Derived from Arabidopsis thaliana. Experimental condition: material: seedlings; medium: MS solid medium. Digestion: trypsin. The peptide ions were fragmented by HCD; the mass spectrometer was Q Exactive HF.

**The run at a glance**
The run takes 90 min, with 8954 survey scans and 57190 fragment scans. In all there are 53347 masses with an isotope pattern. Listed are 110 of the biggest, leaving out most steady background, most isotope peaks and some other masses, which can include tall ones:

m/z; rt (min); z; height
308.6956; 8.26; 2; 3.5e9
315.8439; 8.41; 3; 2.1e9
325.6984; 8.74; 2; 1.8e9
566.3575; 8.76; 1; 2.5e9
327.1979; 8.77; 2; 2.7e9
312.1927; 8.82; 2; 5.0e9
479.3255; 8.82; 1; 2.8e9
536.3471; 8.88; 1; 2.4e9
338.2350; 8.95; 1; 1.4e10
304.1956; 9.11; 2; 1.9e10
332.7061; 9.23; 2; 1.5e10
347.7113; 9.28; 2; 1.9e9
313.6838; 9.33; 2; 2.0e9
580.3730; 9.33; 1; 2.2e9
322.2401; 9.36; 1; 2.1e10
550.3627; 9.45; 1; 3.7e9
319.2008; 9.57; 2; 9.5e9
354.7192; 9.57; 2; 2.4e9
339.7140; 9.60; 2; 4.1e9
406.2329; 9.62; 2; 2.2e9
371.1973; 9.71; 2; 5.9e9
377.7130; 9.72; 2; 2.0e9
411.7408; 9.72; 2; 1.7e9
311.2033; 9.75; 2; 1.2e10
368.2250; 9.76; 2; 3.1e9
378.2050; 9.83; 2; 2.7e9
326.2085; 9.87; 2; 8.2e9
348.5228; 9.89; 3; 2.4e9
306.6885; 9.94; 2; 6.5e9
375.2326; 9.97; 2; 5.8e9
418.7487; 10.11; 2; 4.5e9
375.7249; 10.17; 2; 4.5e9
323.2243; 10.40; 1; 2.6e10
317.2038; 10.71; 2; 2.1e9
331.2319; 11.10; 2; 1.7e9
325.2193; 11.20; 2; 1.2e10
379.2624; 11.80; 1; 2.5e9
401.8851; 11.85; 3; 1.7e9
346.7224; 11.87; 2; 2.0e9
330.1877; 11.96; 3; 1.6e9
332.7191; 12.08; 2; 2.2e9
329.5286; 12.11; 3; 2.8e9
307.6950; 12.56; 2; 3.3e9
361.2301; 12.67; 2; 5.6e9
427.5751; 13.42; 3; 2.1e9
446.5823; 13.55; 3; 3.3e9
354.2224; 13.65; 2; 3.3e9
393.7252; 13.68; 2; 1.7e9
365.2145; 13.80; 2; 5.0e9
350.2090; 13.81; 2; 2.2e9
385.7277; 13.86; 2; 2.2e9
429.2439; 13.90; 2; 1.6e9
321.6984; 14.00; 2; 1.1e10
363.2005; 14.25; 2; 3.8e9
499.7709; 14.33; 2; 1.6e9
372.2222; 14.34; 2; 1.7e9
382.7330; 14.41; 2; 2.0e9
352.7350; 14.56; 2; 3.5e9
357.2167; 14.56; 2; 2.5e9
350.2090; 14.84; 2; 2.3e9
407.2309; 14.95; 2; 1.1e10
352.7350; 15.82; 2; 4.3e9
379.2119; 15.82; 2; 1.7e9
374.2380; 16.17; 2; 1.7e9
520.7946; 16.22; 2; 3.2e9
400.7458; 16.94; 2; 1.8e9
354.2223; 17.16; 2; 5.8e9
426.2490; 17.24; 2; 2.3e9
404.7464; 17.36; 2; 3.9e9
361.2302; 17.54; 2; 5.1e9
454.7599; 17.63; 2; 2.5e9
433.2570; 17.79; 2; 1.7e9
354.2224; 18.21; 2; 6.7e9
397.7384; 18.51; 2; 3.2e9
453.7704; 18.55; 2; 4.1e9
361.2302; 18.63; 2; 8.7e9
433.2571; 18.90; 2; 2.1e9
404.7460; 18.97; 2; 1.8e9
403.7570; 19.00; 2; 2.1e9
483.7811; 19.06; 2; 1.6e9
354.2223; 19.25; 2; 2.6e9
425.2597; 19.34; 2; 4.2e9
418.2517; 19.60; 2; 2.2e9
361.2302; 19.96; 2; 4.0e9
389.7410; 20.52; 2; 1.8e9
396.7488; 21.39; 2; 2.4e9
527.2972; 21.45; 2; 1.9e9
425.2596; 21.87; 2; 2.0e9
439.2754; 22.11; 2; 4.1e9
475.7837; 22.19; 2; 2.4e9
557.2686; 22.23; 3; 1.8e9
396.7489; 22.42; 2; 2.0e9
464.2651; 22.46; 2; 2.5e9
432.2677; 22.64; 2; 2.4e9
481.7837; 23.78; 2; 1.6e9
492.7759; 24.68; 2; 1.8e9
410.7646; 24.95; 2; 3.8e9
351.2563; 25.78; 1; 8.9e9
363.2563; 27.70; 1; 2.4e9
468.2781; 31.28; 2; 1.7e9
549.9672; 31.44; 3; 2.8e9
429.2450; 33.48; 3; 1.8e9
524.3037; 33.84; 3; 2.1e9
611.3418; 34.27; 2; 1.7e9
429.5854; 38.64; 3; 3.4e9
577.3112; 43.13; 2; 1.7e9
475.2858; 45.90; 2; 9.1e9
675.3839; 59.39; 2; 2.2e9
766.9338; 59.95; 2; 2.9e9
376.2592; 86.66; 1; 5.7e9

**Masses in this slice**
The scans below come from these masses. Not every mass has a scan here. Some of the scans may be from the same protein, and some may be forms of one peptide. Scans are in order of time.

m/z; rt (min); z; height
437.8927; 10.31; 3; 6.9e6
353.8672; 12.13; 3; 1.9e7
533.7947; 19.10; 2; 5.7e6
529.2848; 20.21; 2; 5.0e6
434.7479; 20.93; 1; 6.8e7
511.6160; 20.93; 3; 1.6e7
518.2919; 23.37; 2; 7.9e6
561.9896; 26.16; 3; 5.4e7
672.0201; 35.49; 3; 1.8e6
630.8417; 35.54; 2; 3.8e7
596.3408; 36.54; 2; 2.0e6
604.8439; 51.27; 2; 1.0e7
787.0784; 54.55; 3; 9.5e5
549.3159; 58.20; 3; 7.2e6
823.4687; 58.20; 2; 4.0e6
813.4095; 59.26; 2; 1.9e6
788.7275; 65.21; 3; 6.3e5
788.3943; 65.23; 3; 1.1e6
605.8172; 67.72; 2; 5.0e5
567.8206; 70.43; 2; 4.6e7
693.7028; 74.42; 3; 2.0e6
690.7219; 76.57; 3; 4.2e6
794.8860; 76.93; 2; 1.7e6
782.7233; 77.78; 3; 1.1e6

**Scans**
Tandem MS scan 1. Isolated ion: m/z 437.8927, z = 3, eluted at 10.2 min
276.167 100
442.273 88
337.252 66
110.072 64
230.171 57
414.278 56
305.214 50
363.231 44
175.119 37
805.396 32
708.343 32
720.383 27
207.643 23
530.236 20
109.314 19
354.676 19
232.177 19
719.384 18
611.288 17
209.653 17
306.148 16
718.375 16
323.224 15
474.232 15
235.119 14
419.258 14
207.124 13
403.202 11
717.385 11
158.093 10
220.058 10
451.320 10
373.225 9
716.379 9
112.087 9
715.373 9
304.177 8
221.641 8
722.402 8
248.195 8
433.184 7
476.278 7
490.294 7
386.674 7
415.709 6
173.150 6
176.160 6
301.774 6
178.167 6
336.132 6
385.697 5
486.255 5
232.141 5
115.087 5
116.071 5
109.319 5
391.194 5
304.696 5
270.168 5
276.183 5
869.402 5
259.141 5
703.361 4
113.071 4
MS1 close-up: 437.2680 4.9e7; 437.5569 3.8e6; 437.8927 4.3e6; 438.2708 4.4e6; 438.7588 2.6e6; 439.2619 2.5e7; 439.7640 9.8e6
Best candidate: [TMTpro]-HPPHM[Oxidation]DTR at M+1
Probability correct: 98%
Fragment annotation:
276.167 100 y2
442.273 88 b1
337.252 66 ?
110.072 64 imm(H)
230.171 57 ?
414.278 56 a1
305.214 50 intact tag
363.231 44 ?
175.119 37 y1
805.396 32 y7-CH4SO
708.343 32 y6-CH4SO
720.383 27 ?
207.643 23 ?
530.236 20 ?
109.314 19 ?
354.676 19 y6-CH4SO++
232.177 19 ?
719.384 18 ?
611.288 17 y5-CH4SO
209.653 17 ?
306.148 16 ?
718.375 16 ?
323.224 15 ?
474.232 15 y4-CH4SO
235.119 14 ?
419.258 14 ?
207.124 13 ?
403.202 11 ?
717.385 11 ?
158.093 10 y1-NH3
220.058 10 ?
451.320 10 ?
373.225 9 ?
716.379 9 ?
112.087 9 imm(R-NH3)
715.373 9 ?
304.177 8 ?
221.641 8 b1++
722.402 8 ?
248.195 8 ?
433.184 7 ?
476.278 7 ?
490.294 7 ?
386.674 7 y6++
415.709 6 ?
173.150 6 ?
176.160 6 ?
301.774 6 ?
178.167 6 ?
336.132 6 ?
385.697 5 ?
486.255 5 ?
232.141 5 ?
115.087 5 ?
116.071 5 ?
109.319 5 ?
391.194 5 y3
304.696 5 ?
270.168 5 b2++
276.183 5 ?
869.402 5 ?
259.141 5 y2-NH3
703.361 4 ?
113.071 4 ?

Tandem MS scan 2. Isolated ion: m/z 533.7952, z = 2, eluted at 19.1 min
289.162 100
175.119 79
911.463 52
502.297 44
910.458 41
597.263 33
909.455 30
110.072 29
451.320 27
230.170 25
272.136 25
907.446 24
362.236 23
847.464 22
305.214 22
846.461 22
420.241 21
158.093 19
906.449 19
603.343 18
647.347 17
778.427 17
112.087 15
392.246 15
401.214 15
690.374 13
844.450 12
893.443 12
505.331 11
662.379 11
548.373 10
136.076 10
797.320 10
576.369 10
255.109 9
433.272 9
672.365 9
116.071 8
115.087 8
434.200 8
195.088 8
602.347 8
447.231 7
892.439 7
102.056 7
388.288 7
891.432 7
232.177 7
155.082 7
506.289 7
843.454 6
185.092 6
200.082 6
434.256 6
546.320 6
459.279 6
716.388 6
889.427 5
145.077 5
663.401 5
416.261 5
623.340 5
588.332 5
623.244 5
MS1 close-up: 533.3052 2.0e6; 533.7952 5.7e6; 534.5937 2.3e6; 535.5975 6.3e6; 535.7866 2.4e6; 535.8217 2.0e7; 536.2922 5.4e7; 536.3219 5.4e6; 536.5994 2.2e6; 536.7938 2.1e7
Best candidate: [TMTpro]-SLASDNR
Probability correct: 80%
Fragment annotation:
289.162 100 y2
175.119 79 y1
911.463 52 ?
502.297 44 ?
910.458 41 ?
597.263 33 ?
909.455 30 ?
110.072 29 ?
451.320 27 ?
230.170 25 ?
272.136 25 y2-NH3
907.446 24 ?
362.236 23 ?
847.464 22 ?
305.214 22 intact tag
846.461 22 ?
420.241 21 ?
158.093 19 y1-NH3
906.449 19 ?
603.343 18 ?
647.347 17 ?
778.427 17 b5
112.087 15 imm(R-NH3)
392.246 15 b1
401.214 15 ?
690.374 13 ?
844.450 12 ?
893.443 12 ?
505.331 11 b2
662.379 11 ?
548.373 10 a3
136.076 10 ?
797.320 10 ?
576.369 10 b3
255.109 9 ?
433.272 9 ?
672.365 9 ?
116.071 8 ?
115.087 8 ?
434.200 8 ?
195.088 8 ?
602.347 8 ?
447.231 7 ?
892.439 7 ?
102.056 7 ?
388.288 7 ?
891.432 7 ?
232.177 7 ?
155.082 7 ?
506.289 7 ?
843.454 6 ?
185.092 6 ?
200.082 6 ?
434.256 6 ?
546.320 6 ?
459.279 6 ?
716.388 6 ?
889.427 5 ?
145.077 5 ?
663.401 5 b4
416.261 5 ?
623.340 5 ?
588.332 5 ?
623.244 5 ?

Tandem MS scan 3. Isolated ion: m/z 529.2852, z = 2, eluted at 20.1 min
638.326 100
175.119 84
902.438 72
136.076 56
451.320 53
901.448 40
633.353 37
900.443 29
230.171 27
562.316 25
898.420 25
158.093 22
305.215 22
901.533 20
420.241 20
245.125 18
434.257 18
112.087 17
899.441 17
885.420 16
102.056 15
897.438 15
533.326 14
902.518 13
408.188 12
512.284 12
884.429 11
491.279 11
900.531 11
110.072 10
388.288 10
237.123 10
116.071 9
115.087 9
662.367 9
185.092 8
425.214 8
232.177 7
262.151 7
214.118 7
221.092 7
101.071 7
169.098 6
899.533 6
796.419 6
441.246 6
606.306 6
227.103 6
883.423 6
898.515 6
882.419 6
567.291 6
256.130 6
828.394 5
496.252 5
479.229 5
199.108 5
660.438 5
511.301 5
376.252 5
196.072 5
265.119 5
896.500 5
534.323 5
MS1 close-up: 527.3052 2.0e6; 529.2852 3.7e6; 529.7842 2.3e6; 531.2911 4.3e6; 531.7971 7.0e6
Best candidate: [TMTpro]-DAAAYSR
Probability correct: 99%
Fragment annotation:
638.326 100 y6
175.119 84 y1
902.438 72 ?
136.076 56 imm(Y)
451.320 53 ?
901.448 40 ?
633.353 37 b4
900.443 29 ?
230.171 27 ?
562.316 25 b3
898.420 25 ?
158.093 22 y1-NH3
305.215 22 intact tag
901.533 20 ?
420.241 20 b1
245.125 18 y2-NH3
434.257 18 ?
112.087 17 imm(R-NH3)
899.441 17 ?
885.420 16 ?
102.056 15 ?
897.438 15 ?
533.326 14 ?
902.518 13 ?
408.188 12 y3-NH3
512.284 12 ?
884.429 11 ?
491.279 11 b2
900.531 11 ?
110.072 10 ?
388.288 10 ?
237.123 10 ?
116.071 9 ?
115.087 9 ?
662.367 9 ?
185.092 8 ?
425.214 8 y3
232.177 7 ?
262.151 7 y2
214.118 7 int AAA
221.092 7 ?
101.071 7 ?
169.098 6 ?
899.533 6 ?
796.419 6 b5
441.246 6 ?
606.306 6 ?
227.103 6 ?
883.423 6 ?
898.515 6 ?
882.419 6 ?
567.291 6 y5
256.130 6 ?
828.394 5 ?
496.252 5 y4
479.229 5 y4-NH3
199.108 5 ?
660.438 5 ?
511.301 5 ?
376.252 5 ?
196.072 5 ?
265.119 5 ?
896.500 5 ?
534.323 5 a3

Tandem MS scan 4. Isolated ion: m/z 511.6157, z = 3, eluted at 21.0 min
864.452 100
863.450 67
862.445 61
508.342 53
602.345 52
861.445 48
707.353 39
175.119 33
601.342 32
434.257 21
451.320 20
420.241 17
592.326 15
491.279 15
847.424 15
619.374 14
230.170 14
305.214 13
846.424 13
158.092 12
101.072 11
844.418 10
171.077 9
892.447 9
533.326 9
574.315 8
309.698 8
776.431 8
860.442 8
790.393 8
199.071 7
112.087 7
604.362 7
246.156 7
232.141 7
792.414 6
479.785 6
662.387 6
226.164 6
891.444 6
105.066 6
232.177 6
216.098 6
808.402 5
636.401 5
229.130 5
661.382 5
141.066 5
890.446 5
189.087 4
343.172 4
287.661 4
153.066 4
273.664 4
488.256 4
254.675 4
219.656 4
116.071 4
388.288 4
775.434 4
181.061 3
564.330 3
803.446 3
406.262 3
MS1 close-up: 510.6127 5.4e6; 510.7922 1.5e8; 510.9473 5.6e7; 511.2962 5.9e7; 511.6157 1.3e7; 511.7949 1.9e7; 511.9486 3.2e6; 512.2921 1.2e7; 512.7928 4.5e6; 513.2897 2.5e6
Best candidate: [TMTpro]-EGTDTSQGK[TMTpro] at M+2
Probability correct: 99%
Fragment annotation:
864.452 100 ?
863.450 67 ?
862.445 61 ?
508.342 53 y2
602.345 52 ?
861.445 48 ?
707.353 39 b4
175.119 33 ?
601.342 32 ?
434.257 21 b1
451.320 20 y1
420.241 17 ?
592.326 15 b3
491.279 15 b2
847.424 15 ?
619.374 14 y3-NH3
230.170 14 ?
305.214 13 intact tag
846.424 13 ?
158.092 12 ?
101.072 11 imm(Q)
844.418 10 ?
171.077 9 ?
892.447 9 ?
533.326 9 ?
574.315 8 b3-H2O
309.698 8 ?
776.431 8 ?
860.442 8 ?
790.393 8 b5-H2O
199.071 7 ?
112.087 7 ?
604.362 7 ?
246.156 7 ?
232.141 7 ?
792.414 6 ?
479.785 6 ?
662.387 6 ?
226.164 6 y1++
891.444 6 ?
105.066 6 ?
232.177 6 ?
216.098 6 ?
808.402 5 b5
636.401 5 y3
229.130 5 ?
661.382 5 ?
141.066 5 ?
890.446 5 ?
189.087 4 ?
343.172 4 ?
287.661 4 ?
153.066 4 ?
273.664 4 ?
488.256 4 ?
254.675 4 y2++
219.656 4 ?
116.071 4 ?
388.288 4 ?
775.434 4 ?
181.061 3 ?
564.330 3 a3
803.446 3 ?
406.262 3 a1

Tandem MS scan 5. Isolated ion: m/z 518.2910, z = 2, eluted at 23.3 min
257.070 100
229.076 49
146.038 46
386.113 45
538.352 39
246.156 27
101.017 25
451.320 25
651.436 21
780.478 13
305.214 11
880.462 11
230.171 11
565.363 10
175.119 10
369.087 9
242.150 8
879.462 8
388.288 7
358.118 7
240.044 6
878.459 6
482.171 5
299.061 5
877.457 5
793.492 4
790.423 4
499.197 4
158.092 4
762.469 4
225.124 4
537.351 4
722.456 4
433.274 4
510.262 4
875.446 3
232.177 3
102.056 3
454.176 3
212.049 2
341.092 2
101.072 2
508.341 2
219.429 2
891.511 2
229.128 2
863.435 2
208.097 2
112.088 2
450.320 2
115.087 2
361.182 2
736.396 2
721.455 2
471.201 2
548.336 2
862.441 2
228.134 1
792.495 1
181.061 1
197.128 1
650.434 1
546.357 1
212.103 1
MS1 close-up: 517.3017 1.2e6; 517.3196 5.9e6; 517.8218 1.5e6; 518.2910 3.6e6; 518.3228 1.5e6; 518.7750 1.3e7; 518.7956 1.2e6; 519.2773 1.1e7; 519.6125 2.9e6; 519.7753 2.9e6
Best candidate: [TMTpro]-AAVEDAR
Probability correct: 40%
Fragment annotation:
257.070 100 ?
229.076 49 ?
146.038 46 ?
386.113 45 ?
538.352 39 ?
246.156 27 y2
101.017 25 ?
451.320 25 ?
651.436 21 ?
780.478 13 ?
305.214 11 intact tag
880.462 11 ?
230.171 11 ?
565.363 10 ?
175.119 10 y1
369.087 9 ?
242.150 8 ?
879.462 8 ?
388.288 7 ?
358.118 7 ?
240.044 6 ?
878.459 6 ?
482.171 5 ?
299.061 5 ?
877.457 5 ?
793.492 4 ?
790.423 4 b5
499.197 4 ?
158.092 4 y1-NH3
762.469 4 ?
225.124 4 ?
537.351 4 ?
722.456 4 ?
433.274 4 ?
510.262 4 ?
875.446 3 ?
232.177 3 ?
102.056 3 imm(E)
454.176 3 ?
212.049 2 ?
341.092 2 ?
101.072 2 ?
508.341 2 ?
219.429 2 ?
891.511 2 ?
229.128 2 y2-NH3
863.435 2 ?
208.097 2 ?
112.088 2 imm(R-NH3)
450.320 2 ?
115.087 2 ?
361.182 2 y3
736.396 2 ?
721.455 2 ?
471.201 2 ?
548.336 2 ?
862.441 2 ?
228.134 1 ?
792.495 1 ?
181.061 1 ?
197.128 1 ?
650.434 1 ?
546.357 1 b3
212.103 1 ?

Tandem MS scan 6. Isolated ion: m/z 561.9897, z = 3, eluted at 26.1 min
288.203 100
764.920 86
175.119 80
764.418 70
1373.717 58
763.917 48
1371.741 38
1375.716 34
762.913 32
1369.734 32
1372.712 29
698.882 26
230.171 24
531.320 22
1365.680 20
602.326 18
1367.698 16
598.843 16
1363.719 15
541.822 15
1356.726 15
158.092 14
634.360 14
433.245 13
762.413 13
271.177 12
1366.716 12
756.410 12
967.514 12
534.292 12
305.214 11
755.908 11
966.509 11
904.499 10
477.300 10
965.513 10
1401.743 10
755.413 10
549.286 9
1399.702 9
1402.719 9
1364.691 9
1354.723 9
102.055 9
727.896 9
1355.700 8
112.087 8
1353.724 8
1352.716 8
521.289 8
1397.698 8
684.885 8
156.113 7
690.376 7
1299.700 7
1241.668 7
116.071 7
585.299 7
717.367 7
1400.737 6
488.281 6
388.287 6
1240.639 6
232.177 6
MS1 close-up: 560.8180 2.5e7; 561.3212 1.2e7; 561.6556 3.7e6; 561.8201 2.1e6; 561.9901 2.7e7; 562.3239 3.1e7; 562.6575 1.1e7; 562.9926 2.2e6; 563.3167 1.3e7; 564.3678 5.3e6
Best candidate: [TMTpro]-SEK[TMTpro]ENAEIR
Probability correct: 99%
Fragment annotation:
288.203 100 y2
764.920 86 ?
175.119 80 y1
764.418 70 ?
1373.717 58 ?
763.917 48 ?
1371.741 38 ?
1375.716 34 ?
762.913 32 ?
1369.734 32 ?
1372.712 29 ?
698.882 26 b7++
230.171 24 ?
531.320 22 ?
1365.680 20 ?
602.326 18 y5
1367.698 16 ?
598.843 16 b5++
1363.719 15 ?
541.822 15 b4++
1356.726 15 ?
158.092 14 y1-NH3
634.360 14 b6++
433.245 13 ?
762.413 13 ?
271.177 12 y2-NH3
1366.716 12 ?
756.410 12 ?
967.514 12 ?
534.292 12 ?
305.214 11 intact tag
755.908 11 ?
966.509 11 ?
904.499 10 ?
477.300 10 b3++
965.513 10 ?
1401.743 10 ?
755.413 10 ?
549.286 9 ?
1399.702 9 ?
1402.719 9 ?
1364.691 9 ?
1354.723 9 ?
102.055 9 imm(E)
727.896 9 ?
1355.700 8 ?
112.087 8 imm(R-NH3)
1353.724 8 ?
1352.716 8 ?
521.289 8 b2
1397.698 8 ?
684.885 8 ?
156.113 7 ?
690.376 7 ?
1299.700 7 ?
1241.668 7 ?
116.071 7 ?
585.299 7 y5-NH3
717.367 7 ?
1400.737 6 ?
488.281 6 y4
388.287 6 ?
1240.639 6 ?
232.177 6 ?

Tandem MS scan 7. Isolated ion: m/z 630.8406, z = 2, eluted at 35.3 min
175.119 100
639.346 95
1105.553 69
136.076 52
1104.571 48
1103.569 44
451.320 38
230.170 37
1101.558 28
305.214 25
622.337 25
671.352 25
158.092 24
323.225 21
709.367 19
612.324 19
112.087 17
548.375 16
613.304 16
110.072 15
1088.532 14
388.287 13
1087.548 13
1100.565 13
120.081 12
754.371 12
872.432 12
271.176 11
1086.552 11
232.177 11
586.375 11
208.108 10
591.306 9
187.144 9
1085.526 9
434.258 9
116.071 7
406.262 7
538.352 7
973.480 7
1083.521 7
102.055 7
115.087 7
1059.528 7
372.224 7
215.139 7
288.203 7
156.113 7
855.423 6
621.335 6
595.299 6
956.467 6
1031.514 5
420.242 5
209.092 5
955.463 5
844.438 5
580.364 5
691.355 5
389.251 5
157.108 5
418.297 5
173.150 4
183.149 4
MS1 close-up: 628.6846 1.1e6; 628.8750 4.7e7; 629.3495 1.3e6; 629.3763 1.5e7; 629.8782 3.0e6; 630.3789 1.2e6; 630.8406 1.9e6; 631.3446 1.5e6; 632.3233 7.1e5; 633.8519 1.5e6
Best candidate: [TMTpro]-TTDSYTLR
Probability correct: 99%
Fragment annotation:
175.119 100 y1
639.346 95 y5
1105.553 69 ?
136.076 52 imm(Y)
1104.571 48 ?
1103.569 44 ?
451.320 38 ?
230.170 37 ?
1101.558 28 ?
305.214 25 intact tag
622.337 25 b3
671.352 25 ?
158.092 24 y1-NH3
323.225 21 ?
709.367 19 b4
612.324 19 ?
112.087 17 imm(R-NH3)
548.375 16 ?
613.304 16 ?
110.072 15 ?
1088.532 14 ?
388.287 13 ?
1087.548 13 ?
1100.565 13 ?
120.081 12 ?
754.371 12 y6
872.432 12 b5
271.176 11 y2-NH3
1086.552 11 ?
232.177 11 ?
586.375 11 ?
208.108 10 ?
591.306 9 ?
187.144 9 ?
1085.526 9 ?
434.258 9 ?
116.071 7 ?
406.262 7 b1
538.352 7 ?
973.480 7 b6
1083.521 7 ?
102.055 7 ?
115.087 7 ?
1059.528 7 ?
372.224 7 y3-NH3
215.139 7 ?
288.203 7 y2
156.113 7 ?
855.423 6 y7
621.335 6 y5-H2O
595.299 6 ?
956.467 6 b6-H2O isotope
1031.514 5 ?
420.242 5 ?
209.092 5 ?
955.463 5 b6-H2O
844.438 5 a5
580.364 5 ?
691.355 5 b4-H2O
389.251 5 y3
157.108 5 y1-H2O
418.297 5 ?
173.150 4 ?
183.149 4 ?

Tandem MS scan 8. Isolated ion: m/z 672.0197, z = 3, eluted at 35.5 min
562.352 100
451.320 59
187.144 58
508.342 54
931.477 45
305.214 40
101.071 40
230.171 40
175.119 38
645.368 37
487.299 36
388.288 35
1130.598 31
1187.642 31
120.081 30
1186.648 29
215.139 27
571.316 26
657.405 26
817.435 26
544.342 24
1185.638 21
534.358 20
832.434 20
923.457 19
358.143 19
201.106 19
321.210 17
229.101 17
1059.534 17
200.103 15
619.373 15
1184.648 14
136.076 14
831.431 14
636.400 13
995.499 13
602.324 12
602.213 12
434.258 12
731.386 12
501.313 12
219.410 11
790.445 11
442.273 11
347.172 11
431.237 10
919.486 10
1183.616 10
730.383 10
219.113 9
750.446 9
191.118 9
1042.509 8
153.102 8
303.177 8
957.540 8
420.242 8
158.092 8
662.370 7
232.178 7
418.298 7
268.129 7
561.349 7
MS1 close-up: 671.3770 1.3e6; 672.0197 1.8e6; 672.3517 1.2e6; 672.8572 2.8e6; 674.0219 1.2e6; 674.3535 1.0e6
Best candidate: [Acetyl]-SK[TMTpro]PMEEDTNQGK[TMTpro]
Probability correct: 99%
Fragment annotation:
562.352 100 b2
451.320 59 y1
187.144 58 ?
508.342 54 y2
931.477 45 ?
305.214 40 intact tag
101.071 40 imm(Q)
230.171 40 ?
175.119 38 ?
645.368 37 ?
487.299 36 ?
388.288 35 ?
1130.598 31 ?
1187.642 31 ?
120.081 30 ?
1186.648 29 ?
215.139 27 ?
571.316 26 ?
657.405 26 ?
817.435 26 ?
544.342 24 b2-H2O
1185.638 21 ?
534.358 20 a2
832.434 20 ?
923.457 19 ?
358.143 19 int PME
201.106 19 ?
321.210 17 ?
229.101 17 ?
1059.534 17 ?
200.103 15 ?
619.373 15 y3-NH3
1184.648 14 ?
136.076 14 ?
831.431 14 ?
636.400 13 y3
995.499 13 ?
602.324 12 ?
602.213 12 int PMEED
434.258 12 ?
731.386 12 ?
501.313 12 ?
219.410 11 ?
790.445 11 b4
442.273 11 ?
347.172 11 ?
431.237 10 ?
919.486 10 b5
1183.616 10 ?
730.383 10 ?
219.113 9 ?
750.446 9 y4
191.118 9 ?
1042.509 8 ?
153.102 8 ?
303.177 8 ?
957.540 8 ?
420.242 8 ?
158.092 8 ?
662.370 7 ?
232.178 7 ?
418.298 7 ?
268.129 7 ?
561.349 7 ?

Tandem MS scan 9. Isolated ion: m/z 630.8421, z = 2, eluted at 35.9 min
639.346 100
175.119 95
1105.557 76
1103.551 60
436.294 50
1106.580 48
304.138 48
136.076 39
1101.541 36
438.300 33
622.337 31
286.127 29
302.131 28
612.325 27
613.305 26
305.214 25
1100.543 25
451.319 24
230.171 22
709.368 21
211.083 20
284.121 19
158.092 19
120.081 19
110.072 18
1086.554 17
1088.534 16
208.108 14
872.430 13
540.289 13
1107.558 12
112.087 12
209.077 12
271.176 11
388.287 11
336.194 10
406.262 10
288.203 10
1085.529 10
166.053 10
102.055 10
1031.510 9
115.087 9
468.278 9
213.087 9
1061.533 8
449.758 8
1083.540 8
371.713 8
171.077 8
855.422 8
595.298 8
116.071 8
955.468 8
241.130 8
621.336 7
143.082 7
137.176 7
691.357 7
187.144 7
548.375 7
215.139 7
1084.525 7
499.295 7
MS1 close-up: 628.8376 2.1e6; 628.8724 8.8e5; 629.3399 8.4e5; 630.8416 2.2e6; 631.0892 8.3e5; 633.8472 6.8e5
The same precursor as scan 7. Recurring here: that scan's b1, b3, b4, b5, y1, y2, y5 and y7.
Best candidate: [TMTpro]-TTDSYTLR
Probability correct: 99%
Fragment annotation:
639.346 100 y5
175.119 95 y1
1105.557 76 ?
1103.551 60 ?
436.294 50 ?
1106.580 48 ?
304.138 48 ?
136.076 39 imm(Y)
1101.541 36 ?
438.300 33 ?
622.337 31 b3
286.127 29 ?
302.131 28 ?
612.325 27 ?
613.305 26 ?
305.214 25 intact tag
1100.543 25 ?
451.319 24 ?
230.171 22 ?
709.368 21 b4
211.083 20 ?
284.121 19 ?
158.092 19 y1-NH3
120.081 19 ?
110.072 18 ?
1086.554 17 b7
1088.534 16 ?
208.108 14 ?
872.430 13 b5
540.289 13 ?
1107.558 12 ?
112.087 12 imm(R-NH3)
209.077 12 ?
271.176 11 y2-NH3
388.287 11 ?
336.194 10 ?
406.262 10 b1
288.203 10 y2
1085.529 10 ?
166.053 10 ?
102.055 10 ?
1031.510 9 ?
115.087 9 ?
468.278 9 ?
213.087 9 ?
1061.533 8 ?
449.758 8 ?
1083.540 8 ?
371.713 8 ?
171.077 8 ?
855.422 8 y7
595.298 8 ?
116.071 8 ?
955.468 8 b6-H2O
241.130 8 ?
621.336 7 y5-H2O
143.082 7 ?
137.176 7 ?
691.357 7 b4-H2O
187.144 7 ?
548.375 7 ?
215.139 7 ?
1084.525 7 ?
499.295 7 ?

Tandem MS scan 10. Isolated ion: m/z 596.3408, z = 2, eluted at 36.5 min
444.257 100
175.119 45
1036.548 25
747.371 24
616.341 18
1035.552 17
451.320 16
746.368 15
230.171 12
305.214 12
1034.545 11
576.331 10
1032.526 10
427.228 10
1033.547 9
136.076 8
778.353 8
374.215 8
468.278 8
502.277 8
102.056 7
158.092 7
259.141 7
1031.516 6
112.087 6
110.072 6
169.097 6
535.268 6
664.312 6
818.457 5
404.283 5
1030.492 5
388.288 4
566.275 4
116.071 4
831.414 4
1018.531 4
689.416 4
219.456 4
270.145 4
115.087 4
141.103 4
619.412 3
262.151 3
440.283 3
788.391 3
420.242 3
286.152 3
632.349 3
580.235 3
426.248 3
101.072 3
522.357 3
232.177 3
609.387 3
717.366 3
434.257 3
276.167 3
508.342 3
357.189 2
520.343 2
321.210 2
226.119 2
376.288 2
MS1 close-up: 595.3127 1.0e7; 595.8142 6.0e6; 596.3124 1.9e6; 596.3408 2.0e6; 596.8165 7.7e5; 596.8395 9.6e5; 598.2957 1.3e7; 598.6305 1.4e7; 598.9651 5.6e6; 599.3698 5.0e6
Best candidate: [TMTpro]-VGDIEAQR
Probability correct: 90%
Fragment annotation:
444.257 100 ?
175.119 45 y1
1036.548 25 ?
747.371 24 ?
616.341 18 y5
1035.552 17 ?
451.320 16 ?
746.368 15 ?
230.171 12 ?
305.214 12 intact tag
1034.545 11 ?
576.331 10 b3
1032.526 10 ?
427.228 10 ?
1033.547 9 ?
136.076 8 ?
778.353 8 ?
374.215 8 y3
468.278 8 ?
502.277 8 ?
102.056 7 imm(E)
158.092 7 y1-NH3
259.141 7 ?
1031.516 6 ?
112.087 6 imm(R-NH3)
110.072 6 ?
169.097 6 ?
535.268 6 ?
664.312 6 ?
818.457 5 b5
404.283 5 b1
1030.492 5 ?
388.288 4 ?
566.275 4 ?
116.071 4 ?
831.414 4 ?
1018.531 4 ?
689.416 4 b4
219.456 4 ?
270.145 4 ?
115.087 4 ?
141.103 4 ?
619.412 3 ?
262.151 3 ?
440.283 3 ?
788.391 3 y7
420.242 3 ?
286.152 3 y2-NH3
632.349 3 ?
580.235 3 ?
426.248 3 ?
101.072 3 imm(Q)
522.357 3 ?
232.177 3 ?
609.387 3 ?
717.366 3 ?
434.257 3 ?
276.167 3 ?
508.342 3 ?
357.189 2 y3-NH3
520.343 2 ?
321.210 2 ?
226.119 2 ?
376.288 2 a1

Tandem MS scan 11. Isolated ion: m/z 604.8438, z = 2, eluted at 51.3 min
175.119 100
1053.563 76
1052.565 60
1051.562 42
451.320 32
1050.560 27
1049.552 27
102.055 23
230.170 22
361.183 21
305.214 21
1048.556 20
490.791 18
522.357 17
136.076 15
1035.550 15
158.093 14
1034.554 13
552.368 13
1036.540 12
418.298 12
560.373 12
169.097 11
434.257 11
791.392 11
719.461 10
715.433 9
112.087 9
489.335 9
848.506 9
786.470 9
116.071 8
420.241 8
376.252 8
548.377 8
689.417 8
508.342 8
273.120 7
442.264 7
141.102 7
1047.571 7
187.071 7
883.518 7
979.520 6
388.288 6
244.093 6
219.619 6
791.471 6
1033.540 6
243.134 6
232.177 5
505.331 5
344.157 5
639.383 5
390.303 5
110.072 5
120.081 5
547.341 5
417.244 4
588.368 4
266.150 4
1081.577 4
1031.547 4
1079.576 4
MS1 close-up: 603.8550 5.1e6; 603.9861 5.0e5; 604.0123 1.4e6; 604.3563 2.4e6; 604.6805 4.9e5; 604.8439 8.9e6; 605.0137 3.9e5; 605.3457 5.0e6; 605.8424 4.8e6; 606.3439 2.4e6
Best candidate: [TMTpro]-LSTLEADR
Probability correct: 98%
Fragment annotation:
175.119 100 y1
1053.563 76 ?
1052.565 60 ?
1051.562 42 ?
451.320 32 ?
1050.560 27 ?
1049.552 27 ?
102.055 23 imm(E)
230.170 22 ?
361.183 21 y3
305.214 21 intact tag
1048.556 20 ?
490.791 18 ?
522.357 17 ?
136.076 15 ?
1035.550 15 ?
158.093 14 y1-NH3
1034.554 13 ?
552.368 13 ?
1036.540 12 ?
418.298 12 b1
560.373 12 ?
169.097 11 ?
434.257 11 ?
791.392 11 y7
719.461 10 b4
715.433 9 ?
112.087 9 imm(R-NH3)
489.335 9 ?
848.506 9 b5
786.470 9 ?
116.071 8 ?
420.241 8 ?
376.252 8 ?
548.377 8 ?
689.417 8 ?
508.342 8 ?
273.120 7 y2-NH3
442.264 7 ?
141.102 7 ?
1047.571 7 ?
187.071 7 ?
883.518 7 ?
979.520 6 ?
388.288 6 ?
244.093 6 ?
219.619 6 ?
791.471 6 ?
1033.540 6 ?
243.134 6 ?
232.177 5 ?
505.331 5 b2
344.157 5 y3-NH3
639.383 5 ?
390.303 5 a1
110.072 5 ?
120.081 5 ?
547.341 5 ?
417.244 4 ?
588.368 4 b3-H2O
266.150 4 ?
1081.577 4 ?
1031.547 4 ?
1079.576 4 ?

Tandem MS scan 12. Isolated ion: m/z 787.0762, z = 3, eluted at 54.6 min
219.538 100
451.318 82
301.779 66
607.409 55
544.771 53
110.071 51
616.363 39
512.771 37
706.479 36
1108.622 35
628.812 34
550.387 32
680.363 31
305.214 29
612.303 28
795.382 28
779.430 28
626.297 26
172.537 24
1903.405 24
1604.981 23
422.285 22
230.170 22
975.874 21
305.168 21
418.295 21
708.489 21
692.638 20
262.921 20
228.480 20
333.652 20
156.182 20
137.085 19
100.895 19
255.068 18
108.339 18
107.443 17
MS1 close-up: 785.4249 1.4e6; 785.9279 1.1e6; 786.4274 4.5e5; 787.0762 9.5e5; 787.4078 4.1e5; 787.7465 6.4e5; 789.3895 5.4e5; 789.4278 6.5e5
Best candidate: [TMTpro]-LM[Oxidation]DVHGDYSAEDVGVK[TMTpro]
Probability correct: 99%
Fragment annotation:
219.538 100 ?
451.318 82 y1
301.779 66 ?
607.409 55 y3
544.771 53 b7++
110.071 51 imm(H)
616.363 39 b3-CH4SO
512.771 37 ?
706.479 36 y4
1108.622 35 y8
628.812 34 ?
550.387 32 y2
680.363 31 b3
305.214 29 intact tag
612.303 28 ?
795.382 28 ?
779.430 28 b4
626.297 26 b8++
172.537 24 ?
1903.405 24 ?
1604.981 23 ?
422.285 22 ?
230.170 22 ?
975.874 21 ?
305.168 21 ?
418.295 21 b1
708.489 21 ?
692.638 20 ?
262.921 20 ?
228.480 20 ?
333.652 20 ?
156.182 20 ?
137.085 19 ?
100.895 19 ?
255.068 18 ?
108.339 18 ?
107.443 17 ?

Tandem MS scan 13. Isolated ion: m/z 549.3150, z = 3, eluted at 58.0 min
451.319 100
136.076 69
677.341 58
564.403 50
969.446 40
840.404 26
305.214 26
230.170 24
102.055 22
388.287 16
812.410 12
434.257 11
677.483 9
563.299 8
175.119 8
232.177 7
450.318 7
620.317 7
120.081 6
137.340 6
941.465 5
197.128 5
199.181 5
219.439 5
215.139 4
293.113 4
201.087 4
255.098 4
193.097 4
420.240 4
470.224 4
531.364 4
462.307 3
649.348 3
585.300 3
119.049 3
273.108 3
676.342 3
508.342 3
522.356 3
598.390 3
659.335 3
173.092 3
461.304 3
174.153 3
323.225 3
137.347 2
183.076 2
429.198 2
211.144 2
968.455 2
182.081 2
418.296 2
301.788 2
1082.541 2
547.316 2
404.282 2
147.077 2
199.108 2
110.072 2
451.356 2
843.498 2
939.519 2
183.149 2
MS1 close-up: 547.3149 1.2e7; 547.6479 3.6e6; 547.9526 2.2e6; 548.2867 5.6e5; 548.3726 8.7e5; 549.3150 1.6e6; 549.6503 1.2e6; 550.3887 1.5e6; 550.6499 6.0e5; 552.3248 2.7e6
Best candidate: [TMTpro]-EEGGYEIIK[TMTpro]
Probability correct: 99%
Fragment annotation:
451.319 100 y1
136.076 69 imm(Y)
677.341 58 b4
564.403 50 y2
969.446 40 b6
840.404 26 b5
305.214 26 intact tag
230.170 24 ?
102.055 22 imm(E)
388.287 16 ?
812.410 12 a5
434.257 11 b1
677.483 9 y3
563.299 8 b2
175.119 8 ?
232.177 7 ?
450.318 7 ?
620.317 7 b3
120.081 6 ?
137.340 6 ?
941.465 5 ?
197.128 5 ?
199.181 5 ?
219.439 5 ?
215.139 4 ?
293.113 4 int YE
201.087 4 ?
255.098 4 ?
193.097 4 ?
420.240 4 ?
470.224 4 ?
531.364 4 ?
462.307 3 ?
649.348 3 a4
585.300 3 ?
119.049 3 ?
273.108 3 ?
676.342 3 ?
508.342 3 ?
522.356 3 ?
598.390 3 ?
659.335 3 b4-H2O
173.092 3 ?
461.304 3 ?
174.153 3 ?
323.225 3 ?
137.347 2 ?
183.076 2 ?
429.198 2 ?
211.144 2 ?
968.455 2 ?
182.081 2 ?
418.296 2 ?
301.788 2 ?
1082.541 2 ?
547.316 2 ?
404.282 2 ?
147.077 2 ?
199.108 2 ?
110.072 2 ?
451.356 2 ?
843.498 2 ?
939.519 2 ?
183.149 2 ?

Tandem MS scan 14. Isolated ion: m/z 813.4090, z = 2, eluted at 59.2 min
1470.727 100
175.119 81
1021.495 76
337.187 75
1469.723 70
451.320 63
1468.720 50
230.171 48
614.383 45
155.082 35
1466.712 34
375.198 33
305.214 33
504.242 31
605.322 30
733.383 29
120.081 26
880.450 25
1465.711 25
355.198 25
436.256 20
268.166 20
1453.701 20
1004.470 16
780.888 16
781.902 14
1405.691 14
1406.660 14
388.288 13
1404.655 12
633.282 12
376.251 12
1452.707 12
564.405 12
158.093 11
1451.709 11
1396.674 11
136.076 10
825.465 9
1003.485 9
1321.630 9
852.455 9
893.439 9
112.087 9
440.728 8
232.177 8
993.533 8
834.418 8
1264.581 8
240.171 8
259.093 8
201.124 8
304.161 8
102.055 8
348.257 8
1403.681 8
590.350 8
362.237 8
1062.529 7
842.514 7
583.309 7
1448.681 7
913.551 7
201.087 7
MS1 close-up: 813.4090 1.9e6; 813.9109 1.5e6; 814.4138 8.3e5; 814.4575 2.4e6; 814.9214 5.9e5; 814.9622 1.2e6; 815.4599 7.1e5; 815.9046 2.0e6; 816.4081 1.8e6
Best candidate: [TMTpro]-GGADQFIEEAER
Probability correct: 99%
Fragment annotation:
1470.727 100 ?
175.119 81 y1
1021.495 76 y8
337.187 75 ?
1469.723 70 ?
451.320 63 ?
1468.720 50 ?
230.171 48 ?
614.383 45 ?
155.082 35 ?
1466.712 34 ?
375.198 33 y3
305.214 33 intact tag
504.242 31 y4
605.322 30 b4
733.383 29 b5
120.081 26 imm(F)
880.450 25 b6
1465.711 25 ?
355.198 25 ?
436.256 20 ?
268.166 20 ?
1453.701 20 b11 2nd isotope
1004.470 16 y8-NH3
780.888 16 ?
781.902 14 ?
1405.691 14 ?
1406.660 14 ?
388.288 13 ?
1404.655 12 ?
633.282 12 y5
376.251 12 ?
1452.707 12 b11 isotope
564.405 12 ?
158.093 11 y1-NH3
1451.709 11 b11
1396.674 11 ?
136.076 10 ?
825.465 9 ?
1003.485 9 y8-H2O
1321.630 9 ?
852.455 9 a6
893.439 9 y7
112.087 9 imm(R-NH3)
440.728 8 ?
232.177 8 ?
993.533 8 b7
834.418 8 ?
1264.581 8 y11
240.171 8 ?
259.093 8 ?
201.124 8 ?
304.161 8 y2
102.055 8 imm(E)
348.257 8 ?
1403.681 8 ?
590.350 8 ?
362.237 8 b1
1062.529 7 ?
842.514 7 ?
583.309 7 ?
1448.681 7 ?
913.551 7 ?
201.087 7 ?

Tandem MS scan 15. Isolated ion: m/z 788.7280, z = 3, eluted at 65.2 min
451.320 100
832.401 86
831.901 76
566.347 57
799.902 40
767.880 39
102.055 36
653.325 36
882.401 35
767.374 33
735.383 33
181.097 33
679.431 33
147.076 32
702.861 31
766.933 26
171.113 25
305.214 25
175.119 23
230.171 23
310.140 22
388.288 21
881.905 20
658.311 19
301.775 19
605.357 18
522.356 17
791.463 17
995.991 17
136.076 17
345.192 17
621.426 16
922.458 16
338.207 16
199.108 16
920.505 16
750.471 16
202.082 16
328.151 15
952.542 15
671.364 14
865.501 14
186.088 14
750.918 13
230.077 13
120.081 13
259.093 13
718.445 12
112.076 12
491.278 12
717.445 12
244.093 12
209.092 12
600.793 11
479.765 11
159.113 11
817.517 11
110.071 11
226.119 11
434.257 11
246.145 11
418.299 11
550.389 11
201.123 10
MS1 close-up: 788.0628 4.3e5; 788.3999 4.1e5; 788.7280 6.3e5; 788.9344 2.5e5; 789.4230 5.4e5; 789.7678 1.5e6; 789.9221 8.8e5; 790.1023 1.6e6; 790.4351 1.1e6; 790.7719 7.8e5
Best candidate: [TMTpro]-VDRPADEM[Oxidation]AVEEPTEIIGA at M+2
Probability correct: 50%
Fragment annotation:
451.320 100 ?
832.401 86 b12++ isotope
831.901 76 b12++
566.347 57 ?
799.902 40 ?
767.880 39 b11++ isotope
102.055 36 imm(E)
653.325 36 b9++
882.401 35 ?
767.374 33 b11++
735.383 33 ?
181.097 33 ?
679.431 33 ?
147.076 32 y2
702.861 31 b10++
766.933 26 ?
171.113 25 ?
305.214 25 intact tag
175.119 23 ?
230.171 23 ?
310.140 22 ?
388.288 21 ?
881.905 20 ?
658.311 19 ?
301.775 19 ?
605.357 18 ?
522.356 17 ?
791.463 17 ?
995.991 17 ?
136.076 17 ?
345.192 17 ?
621.426 16 ?
922.458 16 y17++
338.207 16 b3++
199.108 16 ?
920.505 16 ?
750.471 16 ?
202.082 16 ?
328.151 15 ?
952.542 15 ?
671.364 14 ?
865.501 14 ?
186.088 14 ?
750.918 13 ?
230.077 13 ?
120.081 13 ?
259.093 13 ?
718.445 12 ?
112.076 12 ?
491.278 12 ?
717.445 12 ?
244.093 12 ?
209.092 12 ?
600.793 11 ?
479.765 11 b6++
159.113 11 ?
817.517 11 ?
110.071 11 ?
226.119 11 ?
434.257 11 ?
246.145 11 ?
418.299 11 ?
550.389 11 ?
201.123 10 ?

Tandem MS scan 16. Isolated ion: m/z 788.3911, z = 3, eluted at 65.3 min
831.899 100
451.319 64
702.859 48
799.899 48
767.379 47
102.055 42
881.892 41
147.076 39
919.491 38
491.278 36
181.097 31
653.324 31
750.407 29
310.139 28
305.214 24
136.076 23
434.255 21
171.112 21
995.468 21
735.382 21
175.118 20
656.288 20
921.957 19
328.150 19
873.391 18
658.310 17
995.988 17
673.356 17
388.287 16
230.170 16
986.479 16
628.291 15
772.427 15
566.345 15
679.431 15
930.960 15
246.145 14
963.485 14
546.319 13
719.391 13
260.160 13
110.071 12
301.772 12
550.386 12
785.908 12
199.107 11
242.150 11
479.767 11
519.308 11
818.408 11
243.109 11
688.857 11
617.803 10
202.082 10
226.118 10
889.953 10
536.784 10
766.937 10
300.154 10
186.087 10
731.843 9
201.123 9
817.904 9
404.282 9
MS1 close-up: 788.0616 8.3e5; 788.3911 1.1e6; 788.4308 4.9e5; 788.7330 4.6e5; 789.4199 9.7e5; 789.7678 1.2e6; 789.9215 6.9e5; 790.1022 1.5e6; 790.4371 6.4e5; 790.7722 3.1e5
Best candidate: [TMTpro]-VDRPADEM[Oxidation]AVEEPTEIIGA at M+1
Probability correct: 90%
Fragment annotation:
831.899 100 b12++
451.319 64 ?
702.859 48 b10++
799.899 48 ?
767.379 47 b11++
102.055 42 imm(E)
881.892 41 ?
147.076 39 y2
919.491 38 ?
491.278 36 ?
181.097 31 ?
653.324 31 b9++
750.407 29 ?
310.139 28 int EPT-H2O
305.214 24 intact tag
136.076 23 ?
434.255 21 ?
171.112 21 ?
995.468 21 b15++
735.382 21 ?
175.118 20 ?
656.288 20 ?
921.957 19 ?
328.150 19 int EPT
873.391 18 ?
658.310 17 ?
995.988 17 ?
673.356 17 ?
388.287 16 ?
230.170 16 ?
986.479 16 ?
628.291 15 ?
772.427 15 ?
566.345 15 ?
679.431 15 ?
930.960 15 ?
246.145 14 ?
963.485 14 ?
546.319 13 ?
719.391 13 ?
260.160 13 y3
110.071 12 ?
301.772 12 ?
550.386 12 ?
785.908 12 ?
199.107 11 ?
242.150 11 y3-H2O
479.767 11 b6++
519.308 11 b2
818.408 11 ?
243.109 11 ?
688.857 11 ?
617.803 10 b8++
202.082 10 ?
226.118 10 ?
889.953 10 ?
536.784 10 ?
766.937 10 ?
300.154 10 int AVE
186.087 10 ?
731.843 9 ?
201.123 9 ?
817.904 9 ?
404.282 9 b1

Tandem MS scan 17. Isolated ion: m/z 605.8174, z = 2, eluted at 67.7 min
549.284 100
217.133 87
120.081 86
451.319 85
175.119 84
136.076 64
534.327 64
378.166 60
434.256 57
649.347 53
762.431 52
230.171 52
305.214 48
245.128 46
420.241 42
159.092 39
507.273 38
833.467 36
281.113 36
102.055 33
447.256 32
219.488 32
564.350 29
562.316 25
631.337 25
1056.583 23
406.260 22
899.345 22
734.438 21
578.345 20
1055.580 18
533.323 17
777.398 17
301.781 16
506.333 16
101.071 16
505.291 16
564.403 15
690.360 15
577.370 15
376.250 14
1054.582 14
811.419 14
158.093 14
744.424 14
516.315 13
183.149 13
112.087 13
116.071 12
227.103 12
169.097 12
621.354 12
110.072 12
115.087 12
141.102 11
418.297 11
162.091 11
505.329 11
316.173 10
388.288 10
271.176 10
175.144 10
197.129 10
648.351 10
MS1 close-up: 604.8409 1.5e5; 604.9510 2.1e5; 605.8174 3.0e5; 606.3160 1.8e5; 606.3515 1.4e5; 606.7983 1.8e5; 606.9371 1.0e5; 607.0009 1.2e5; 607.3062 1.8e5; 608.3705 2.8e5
Best candidate: unidentified

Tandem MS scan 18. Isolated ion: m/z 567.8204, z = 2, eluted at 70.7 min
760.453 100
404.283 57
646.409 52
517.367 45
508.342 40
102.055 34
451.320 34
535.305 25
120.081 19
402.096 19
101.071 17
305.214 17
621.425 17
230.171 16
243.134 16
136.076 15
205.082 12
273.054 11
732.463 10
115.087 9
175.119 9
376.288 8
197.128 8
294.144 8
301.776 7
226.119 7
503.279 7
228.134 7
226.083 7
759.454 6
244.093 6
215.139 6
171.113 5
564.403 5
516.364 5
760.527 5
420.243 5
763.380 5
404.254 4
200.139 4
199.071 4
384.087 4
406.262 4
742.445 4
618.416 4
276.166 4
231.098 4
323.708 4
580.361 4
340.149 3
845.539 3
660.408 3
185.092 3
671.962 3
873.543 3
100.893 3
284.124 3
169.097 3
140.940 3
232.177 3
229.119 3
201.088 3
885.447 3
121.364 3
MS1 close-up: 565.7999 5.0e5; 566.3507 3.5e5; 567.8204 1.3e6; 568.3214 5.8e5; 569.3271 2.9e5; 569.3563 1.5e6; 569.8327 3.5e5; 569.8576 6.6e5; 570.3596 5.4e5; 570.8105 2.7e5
Best candidate: unidentified

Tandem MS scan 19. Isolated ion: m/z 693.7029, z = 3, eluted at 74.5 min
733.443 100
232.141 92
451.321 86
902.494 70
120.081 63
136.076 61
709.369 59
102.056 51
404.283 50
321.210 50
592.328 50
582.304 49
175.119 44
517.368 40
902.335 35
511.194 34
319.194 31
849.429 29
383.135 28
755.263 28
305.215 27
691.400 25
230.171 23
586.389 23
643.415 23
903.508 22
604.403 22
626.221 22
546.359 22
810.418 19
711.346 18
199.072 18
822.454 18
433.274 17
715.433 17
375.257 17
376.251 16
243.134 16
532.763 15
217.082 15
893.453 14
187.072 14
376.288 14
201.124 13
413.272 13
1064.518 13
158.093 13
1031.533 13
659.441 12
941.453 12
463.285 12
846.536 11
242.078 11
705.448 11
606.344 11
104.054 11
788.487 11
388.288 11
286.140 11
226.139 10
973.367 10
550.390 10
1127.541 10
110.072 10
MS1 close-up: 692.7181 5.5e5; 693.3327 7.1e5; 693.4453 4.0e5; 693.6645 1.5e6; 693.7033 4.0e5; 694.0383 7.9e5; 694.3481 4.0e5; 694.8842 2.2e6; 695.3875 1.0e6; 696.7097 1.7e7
Best candidate: [TMTpro]-ASEVSDNGIGSDIELLR
Probability correct: 99%
Fragment annotation:
733.443 100 ?
232.141 92 ?
451.321 86 ?
902.494 70 y8
120.081 63 ?
136.076 61 ?
709.369 59 ?
102.056 51 imm(E)
404.283 50 ?
321.210 50 ?
592.328 50 b3
582.304 49 ?
175.119 44 y1
517.368 40 ?
902.335 35 ?
511.194 34 ?
319.194 31 ?
849.429 29 ?
383.135 28 ?
755.263 28 ?
305.215 27 intact tag
691.400 25 b4
230.171 23 ?
586.389 23 ?
643.415 23 y5
903.508 22 ?
604.403 22 ?
626.221 22 ?
546.359 22 ?
810.418 19 ?
711.346 18 ?
199.072 18 ?
822.454 18 ?
433.274 17 ?
715.433 17 ?
375.257 17 ?
376.251 16 b1
243.134 16 ?
532.763 15 ?
217.082 15 ?
893.453 14 b6
187.072 14 ?
376.288 14 ?
201.124 13 ?
413.272 13 ?
1064.518 13 b8
158.093 13 y1-NH3
1031.533 13 ?
659.441 12 ?
941.453 12 ?
463.285 12 b2
846.536 11 ?
242.078 11 ?
705.448 11 ?
606.344 11 ?
104.054 11 ?
788.487 11 ?
388.288 11 ?
286.140 11 ?
226.139 10 ?
973.367 10 ?
550.390 10 ?
1127.541 10 ?
110.072 10 ?

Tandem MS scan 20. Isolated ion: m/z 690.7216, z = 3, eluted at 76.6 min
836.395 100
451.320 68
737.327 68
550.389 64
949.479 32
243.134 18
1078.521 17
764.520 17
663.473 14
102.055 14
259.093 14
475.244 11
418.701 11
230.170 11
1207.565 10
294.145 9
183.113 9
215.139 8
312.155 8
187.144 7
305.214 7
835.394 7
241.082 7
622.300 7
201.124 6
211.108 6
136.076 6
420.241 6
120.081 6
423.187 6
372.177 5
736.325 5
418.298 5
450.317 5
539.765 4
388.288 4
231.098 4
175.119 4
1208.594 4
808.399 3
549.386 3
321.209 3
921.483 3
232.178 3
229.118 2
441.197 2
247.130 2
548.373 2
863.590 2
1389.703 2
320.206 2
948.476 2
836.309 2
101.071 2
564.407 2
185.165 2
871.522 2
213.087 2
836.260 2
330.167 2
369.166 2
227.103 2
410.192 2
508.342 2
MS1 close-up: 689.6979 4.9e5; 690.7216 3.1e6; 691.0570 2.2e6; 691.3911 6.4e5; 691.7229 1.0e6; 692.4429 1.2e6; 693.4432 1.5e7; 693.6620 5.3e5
Best candidate: [TMTpro]-DSDDVLEEVTLVK[TMTpro]
Probability correct: 99%
Fragment annotation:
836.395 100 b5
451.320 68 y1
737.327 68 b4
550.389 64 y2
949.479 32 b6
243.134 18 int LE
1078.521 17 b7
764.520 17 y4
663.473 14 y3
102.055 14 imm(E)
259.093 14 int EE
475.244 11 ?
418.701 11 ?
230.170 11 ?
1207.565 10 b8
294.145 9 ?
183.113 9 int VT-H2O
215.139 8 int TL
312.155 8 int EVT-H2O
187.144 7 int TL-CO
305.214 7 intact tag
835.394 7 ?
241.082 7 int EE-H2O
622.300 7 b3
201.124 6 int VT
211.108 6 int EV-H2O
136.076 6 ?
420.241 6 b1
120.081 6 ?
423.187 6 ?
372.177 5 int LEE
736.325 5 ?
418.298 5 ?
450.317 5 ?
539.765 4 ?
388.288 4 ?
231.098 4 int EE-CO
175.119 4 ?
1208.594 4 ?
808.399 3 a5
549.386 3 ?
321.209 3 ?
921.483 3 a6
232.178 3 ?
229.118 2 int EV
441.197 2 ?
247.130 2 ?
548.373 2 ?
863.590 2 y5
1389.703 2 ?
320.206 2 ?
948.476 2 ?
836.309 2 ?
101.071 2 ?
564.407 2 ?
185.165 2 ?
871.522 2 ?
213.087 2 ?
836.260 2 ?
330.167 2 int EVT
369.166 2 ?
227.103 2 ?
410.192 2 ?
508.342 2 ?

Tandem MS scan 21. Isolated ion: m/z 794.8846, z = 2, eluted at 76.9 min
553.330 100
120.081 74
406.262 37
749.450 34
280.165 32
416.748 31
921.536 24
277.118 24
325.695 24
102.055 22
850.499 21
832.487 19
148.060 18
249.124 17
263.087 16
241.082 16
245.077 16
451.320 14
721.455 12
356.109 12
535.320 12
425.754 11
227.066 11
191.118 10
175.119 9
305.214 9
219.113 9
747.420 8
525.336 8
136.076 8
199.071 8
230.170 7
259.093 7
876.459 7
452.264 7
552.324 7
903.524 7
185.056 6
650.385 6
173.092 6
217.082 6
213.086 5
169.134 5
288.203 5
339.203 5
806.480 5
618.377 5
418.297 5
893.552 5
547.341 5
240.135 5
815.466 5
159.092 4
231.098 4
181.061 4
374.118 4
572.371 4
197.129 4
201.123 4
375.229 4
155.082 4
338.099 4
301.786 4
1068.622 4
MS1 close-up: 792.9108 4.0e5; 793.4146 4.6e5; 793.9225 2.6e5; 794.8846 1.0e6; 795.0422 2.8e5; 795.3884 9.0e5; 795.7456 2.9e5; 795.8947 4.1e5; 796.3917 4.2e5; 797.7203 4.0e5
Best candidate: [TMTpro]-TFPVTAFEEDE
Probability correct: 90%
Fragment annotation:
553.330 100 b2
120.081 74 imm(F)
406.262 37 b1
749.450 34 b4
280.165 32 ?
416.748 31 ?
921.536 24 b6
277.118 24 int FE
325.695 24 ?
102.055 22 imm(E)
850.499 21 b5
832.487 19 b5-H2O
148.060 18 y1
249.124 17 int FE-CO
263.087 16 y2
241.082 16 int EE-H2O
245.077 16 y2-H2O
451.320 14 ?
721.455 12 a4
356.109 12 ?
535.320 12 b2-H2O
425.754 11 ?
227.066 11 ?
191.118 10 int AF-CO
175.119 9 ?
305.214 9 intact tag
219.113 9 int AF
747.420 8 ?
525.336 8 a2
136.076 8 ?
199.071 8 ?
230.170 7 ?
259.093 7 int EE
876.459 7 ?
452.264 7 ?
552.324 7 ?
903.524 7 b6-H2O
185.056 6 ?
650.385 6 b3
173.092 6 int TA
217.082 6 ?
213.086 5 ?
169.134 5 int PV-CO
288.203 5 ?
339.203 5 ?
806.480 5 ?
618.377 5 ?
418.297 5 ?
893.552 5 ?
547.341 5 ?
240.135 5 ?
815.466 5 ?
159.092 4 ?
231.098 4 int EE-CO
181.061 4 ?
374.118 4 y3-H2O
572.371 4 ?
197.129 4 int PV
201.123 4 int VT
375.229 4 ?
155.082 4 int TA-H2O
338.099 4 ?
301.786 4 ?
1068.622 4 ?

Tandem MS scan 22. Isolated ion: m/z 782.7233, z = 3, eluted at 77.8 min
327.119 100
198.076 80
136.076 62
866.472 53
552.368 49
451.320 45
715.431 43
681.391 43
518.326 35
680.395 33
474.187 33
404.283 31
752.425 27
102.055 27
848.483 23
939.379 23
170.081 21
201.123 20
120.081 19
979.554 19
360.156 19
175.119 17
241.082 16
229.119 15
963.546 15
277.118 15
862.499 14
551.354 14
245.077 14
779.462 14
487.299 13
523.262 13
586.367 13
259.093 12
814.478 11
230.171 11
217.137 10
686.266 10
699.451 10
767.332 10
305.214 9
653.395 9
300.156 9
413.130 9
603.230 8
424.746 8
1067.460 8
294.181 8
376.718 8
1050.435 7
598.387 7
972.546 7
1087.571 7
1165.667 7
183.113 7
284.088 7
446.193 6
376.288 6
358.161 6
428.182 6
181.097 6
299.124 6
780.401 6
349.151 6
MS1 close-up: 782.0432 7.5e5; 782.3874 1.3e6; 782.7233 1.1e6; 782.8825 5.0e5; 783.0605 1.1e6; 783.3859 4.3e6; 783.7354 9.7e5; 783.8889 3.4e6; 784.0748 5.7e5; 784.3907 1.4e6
Best candidate: [TMTpro]-VFEVSLADLQGDEDNAYR at M+1
Probability correct: 80%
Fragment annotation:
327.119 100 ?
198.076 80 ?
136.076 62 imm(Y)
866.472 53 ?
552.368 49 ?
451.320 45 ?
715.431 43 ?
681.391 43 ?
518.326 35 ?
680.395 33 b3
474.187 33 ?
404.283 31 b1
752.425 27 ?
102.055 27 imm(E)
848.483 23 b5-H2O
939.379 23 y8
170.081 21 ?
201.123 20 ?
120.081 19 imm(F)
979.554 19 ?
360.156 19 ?
175.119 17 y1
241.082 16 ?
229.119 15 ?
963.546 15 ?
277.118 15 ?
862.499 14 ?
551.354 14 b2
245.077 14 ?
779.462 14 b4
487.299 13 ?
523.262 13 y4
586.367 13 ?
259.093 12 ?
814.478 11 ?
230.171 11 ?
217.137 10 ?
686.266 10 ?
699.451 10 ?
767.332 10 y6
305.214 9 intact tag
653.395 9 ?
300.156 9 int LAD
413.130 9 ?
603.230 8 ?
424.746 8 ?
1067.460 8 ?
294.181 8 ?
376.718 8 ?
1050.435 7 ?
598.387 7 ?
972.546 7 ?
1087.571 7 ?
1165.667 7 ?
183.113 7 ?
284.088 7 ?
446.193 6 ?
376.288 6 a1
358.161 6 ?
428.182 6 ?
181.097 6 ?
299.124 6 ?
780.401 6 ?
349.151 6 int NAY

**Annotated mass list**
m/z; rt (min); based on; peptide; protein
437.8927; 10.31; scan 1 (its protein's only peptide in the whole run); [TMTpro]-HPPHM[Oxidation]DTR at M+1; FTIP4 (or a close relative) (rests on one peptide)
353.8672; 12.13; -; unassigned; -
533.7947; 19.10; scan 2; [TMTpro]-SLASDNR (uncertain); WNK4, if the peptide is right
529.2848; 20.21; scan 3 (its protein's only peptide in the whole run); [TMTpro]-DAAAYSR; GTG1 (rests on one peptide)
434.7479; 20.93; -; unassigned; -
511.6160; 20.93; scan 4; [TMTpro]-EGTDTSQGK[TMTpro] at M+2; CCT7
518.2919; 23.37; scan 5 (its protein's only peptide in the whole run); [TMTpro]-AAVEDAR (only a guess); LUP2, if the peptide is right (rests on one peptide)
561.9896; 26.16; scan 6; [TMTpro]-SEK[TMTpro]ENAEIR; CCT7
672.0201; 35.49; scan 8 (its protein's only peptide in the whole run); [Acetyl]-SK[TMTpro]PMEEDTNQGK[TMTpro]; a variant or close relative of snRNP core protein D2 (A0A5S9XN75) (rests on one peptide)
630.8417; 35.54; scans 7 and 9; [TMTpro]-TTDSYTLR; RPS3AA
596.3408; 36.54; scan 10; [TMTpro]-VGDIEAQR; WNK4
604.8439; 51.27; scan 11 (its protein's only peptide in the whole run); [TMTpro]-LSTLEADR; FTIP4 (or a close relative) (rests on one peptide)
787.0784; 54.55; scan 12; [TMTpro]-LM[Oxidation]DVHGDYSAEDVGVK[TMTpro]; RPS3AA
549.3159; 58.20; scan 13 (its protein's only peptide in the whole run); [TMTpro]-EEGGYEIIK[TMTpro]; GLN1-2 (or a close relative) (rests on one peptide)
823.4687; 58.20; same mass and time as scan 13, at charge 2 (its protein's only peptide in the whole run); [TMTpro]-EEGGYEIIK[TMTpro]; GLN1-2 (or a close relative) (rests on one peptide)
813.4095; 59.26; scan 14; [TMTpro]-GGADQFIEEAER; CCT7
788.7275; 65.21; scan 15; [TMTpro]-VDRPADEM[Oxidation]AVEEPTEIIGA at M+2 (uncertain); RPS3AA, if the peptide is right
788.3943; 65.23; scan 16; [TMTpro]-VDRPADEM[Oxidation]AVEEPTEIIGA at M+1; RPS3AA
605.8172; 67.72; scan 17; unassigned; -
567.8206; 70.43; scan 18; unassigned; -
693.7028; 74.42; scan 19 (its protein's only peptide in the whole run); [TMTpro]-ASEVSDNGIGSDIELLR; PRORP3 (rests on one peptide)
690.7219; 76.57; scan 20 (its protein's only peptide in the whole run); [TMTpro]-DSDDVLEEVTLVK[TMTpro]; hypothetical protein (A0A7G2E8X0) (rests on one peptide)
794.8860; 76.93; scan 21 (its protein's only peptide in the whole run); [TMTpro]-TFPVTAFEEDE; hypothetical protein (A0A654G9E8) (rests on one peptide)
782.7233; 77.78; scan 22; [TMTpro]-VFEVSLADLQGDEDNAYR at M+1 (uncertain); RPS3AA, if the peptide is right

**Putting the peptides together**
- Scans 1 and 11: 2 peptides of FT-interacting protein 4 (FTIP4, Q9C8H3). These scans cover residues 461-468 and 642-649 of its 776 residues. Each could also come from a close relative.
- Scans 4, 6 and 14: 3 peptides of T-complex protein 1 subunit eta (CCT7, Q9SF16). These scans cover residues 14-22, 251-259 and 379-390 of its 557 residues.
- Scans 7, 9, 12 and 16: 3 peptides of Small ribosomal subunit protein eS1z (RPS3AA, Q9CAV0). These scans cover residues 129-136 and 228-262 of its 262 residues. Scans 15 and 22 may belong here too.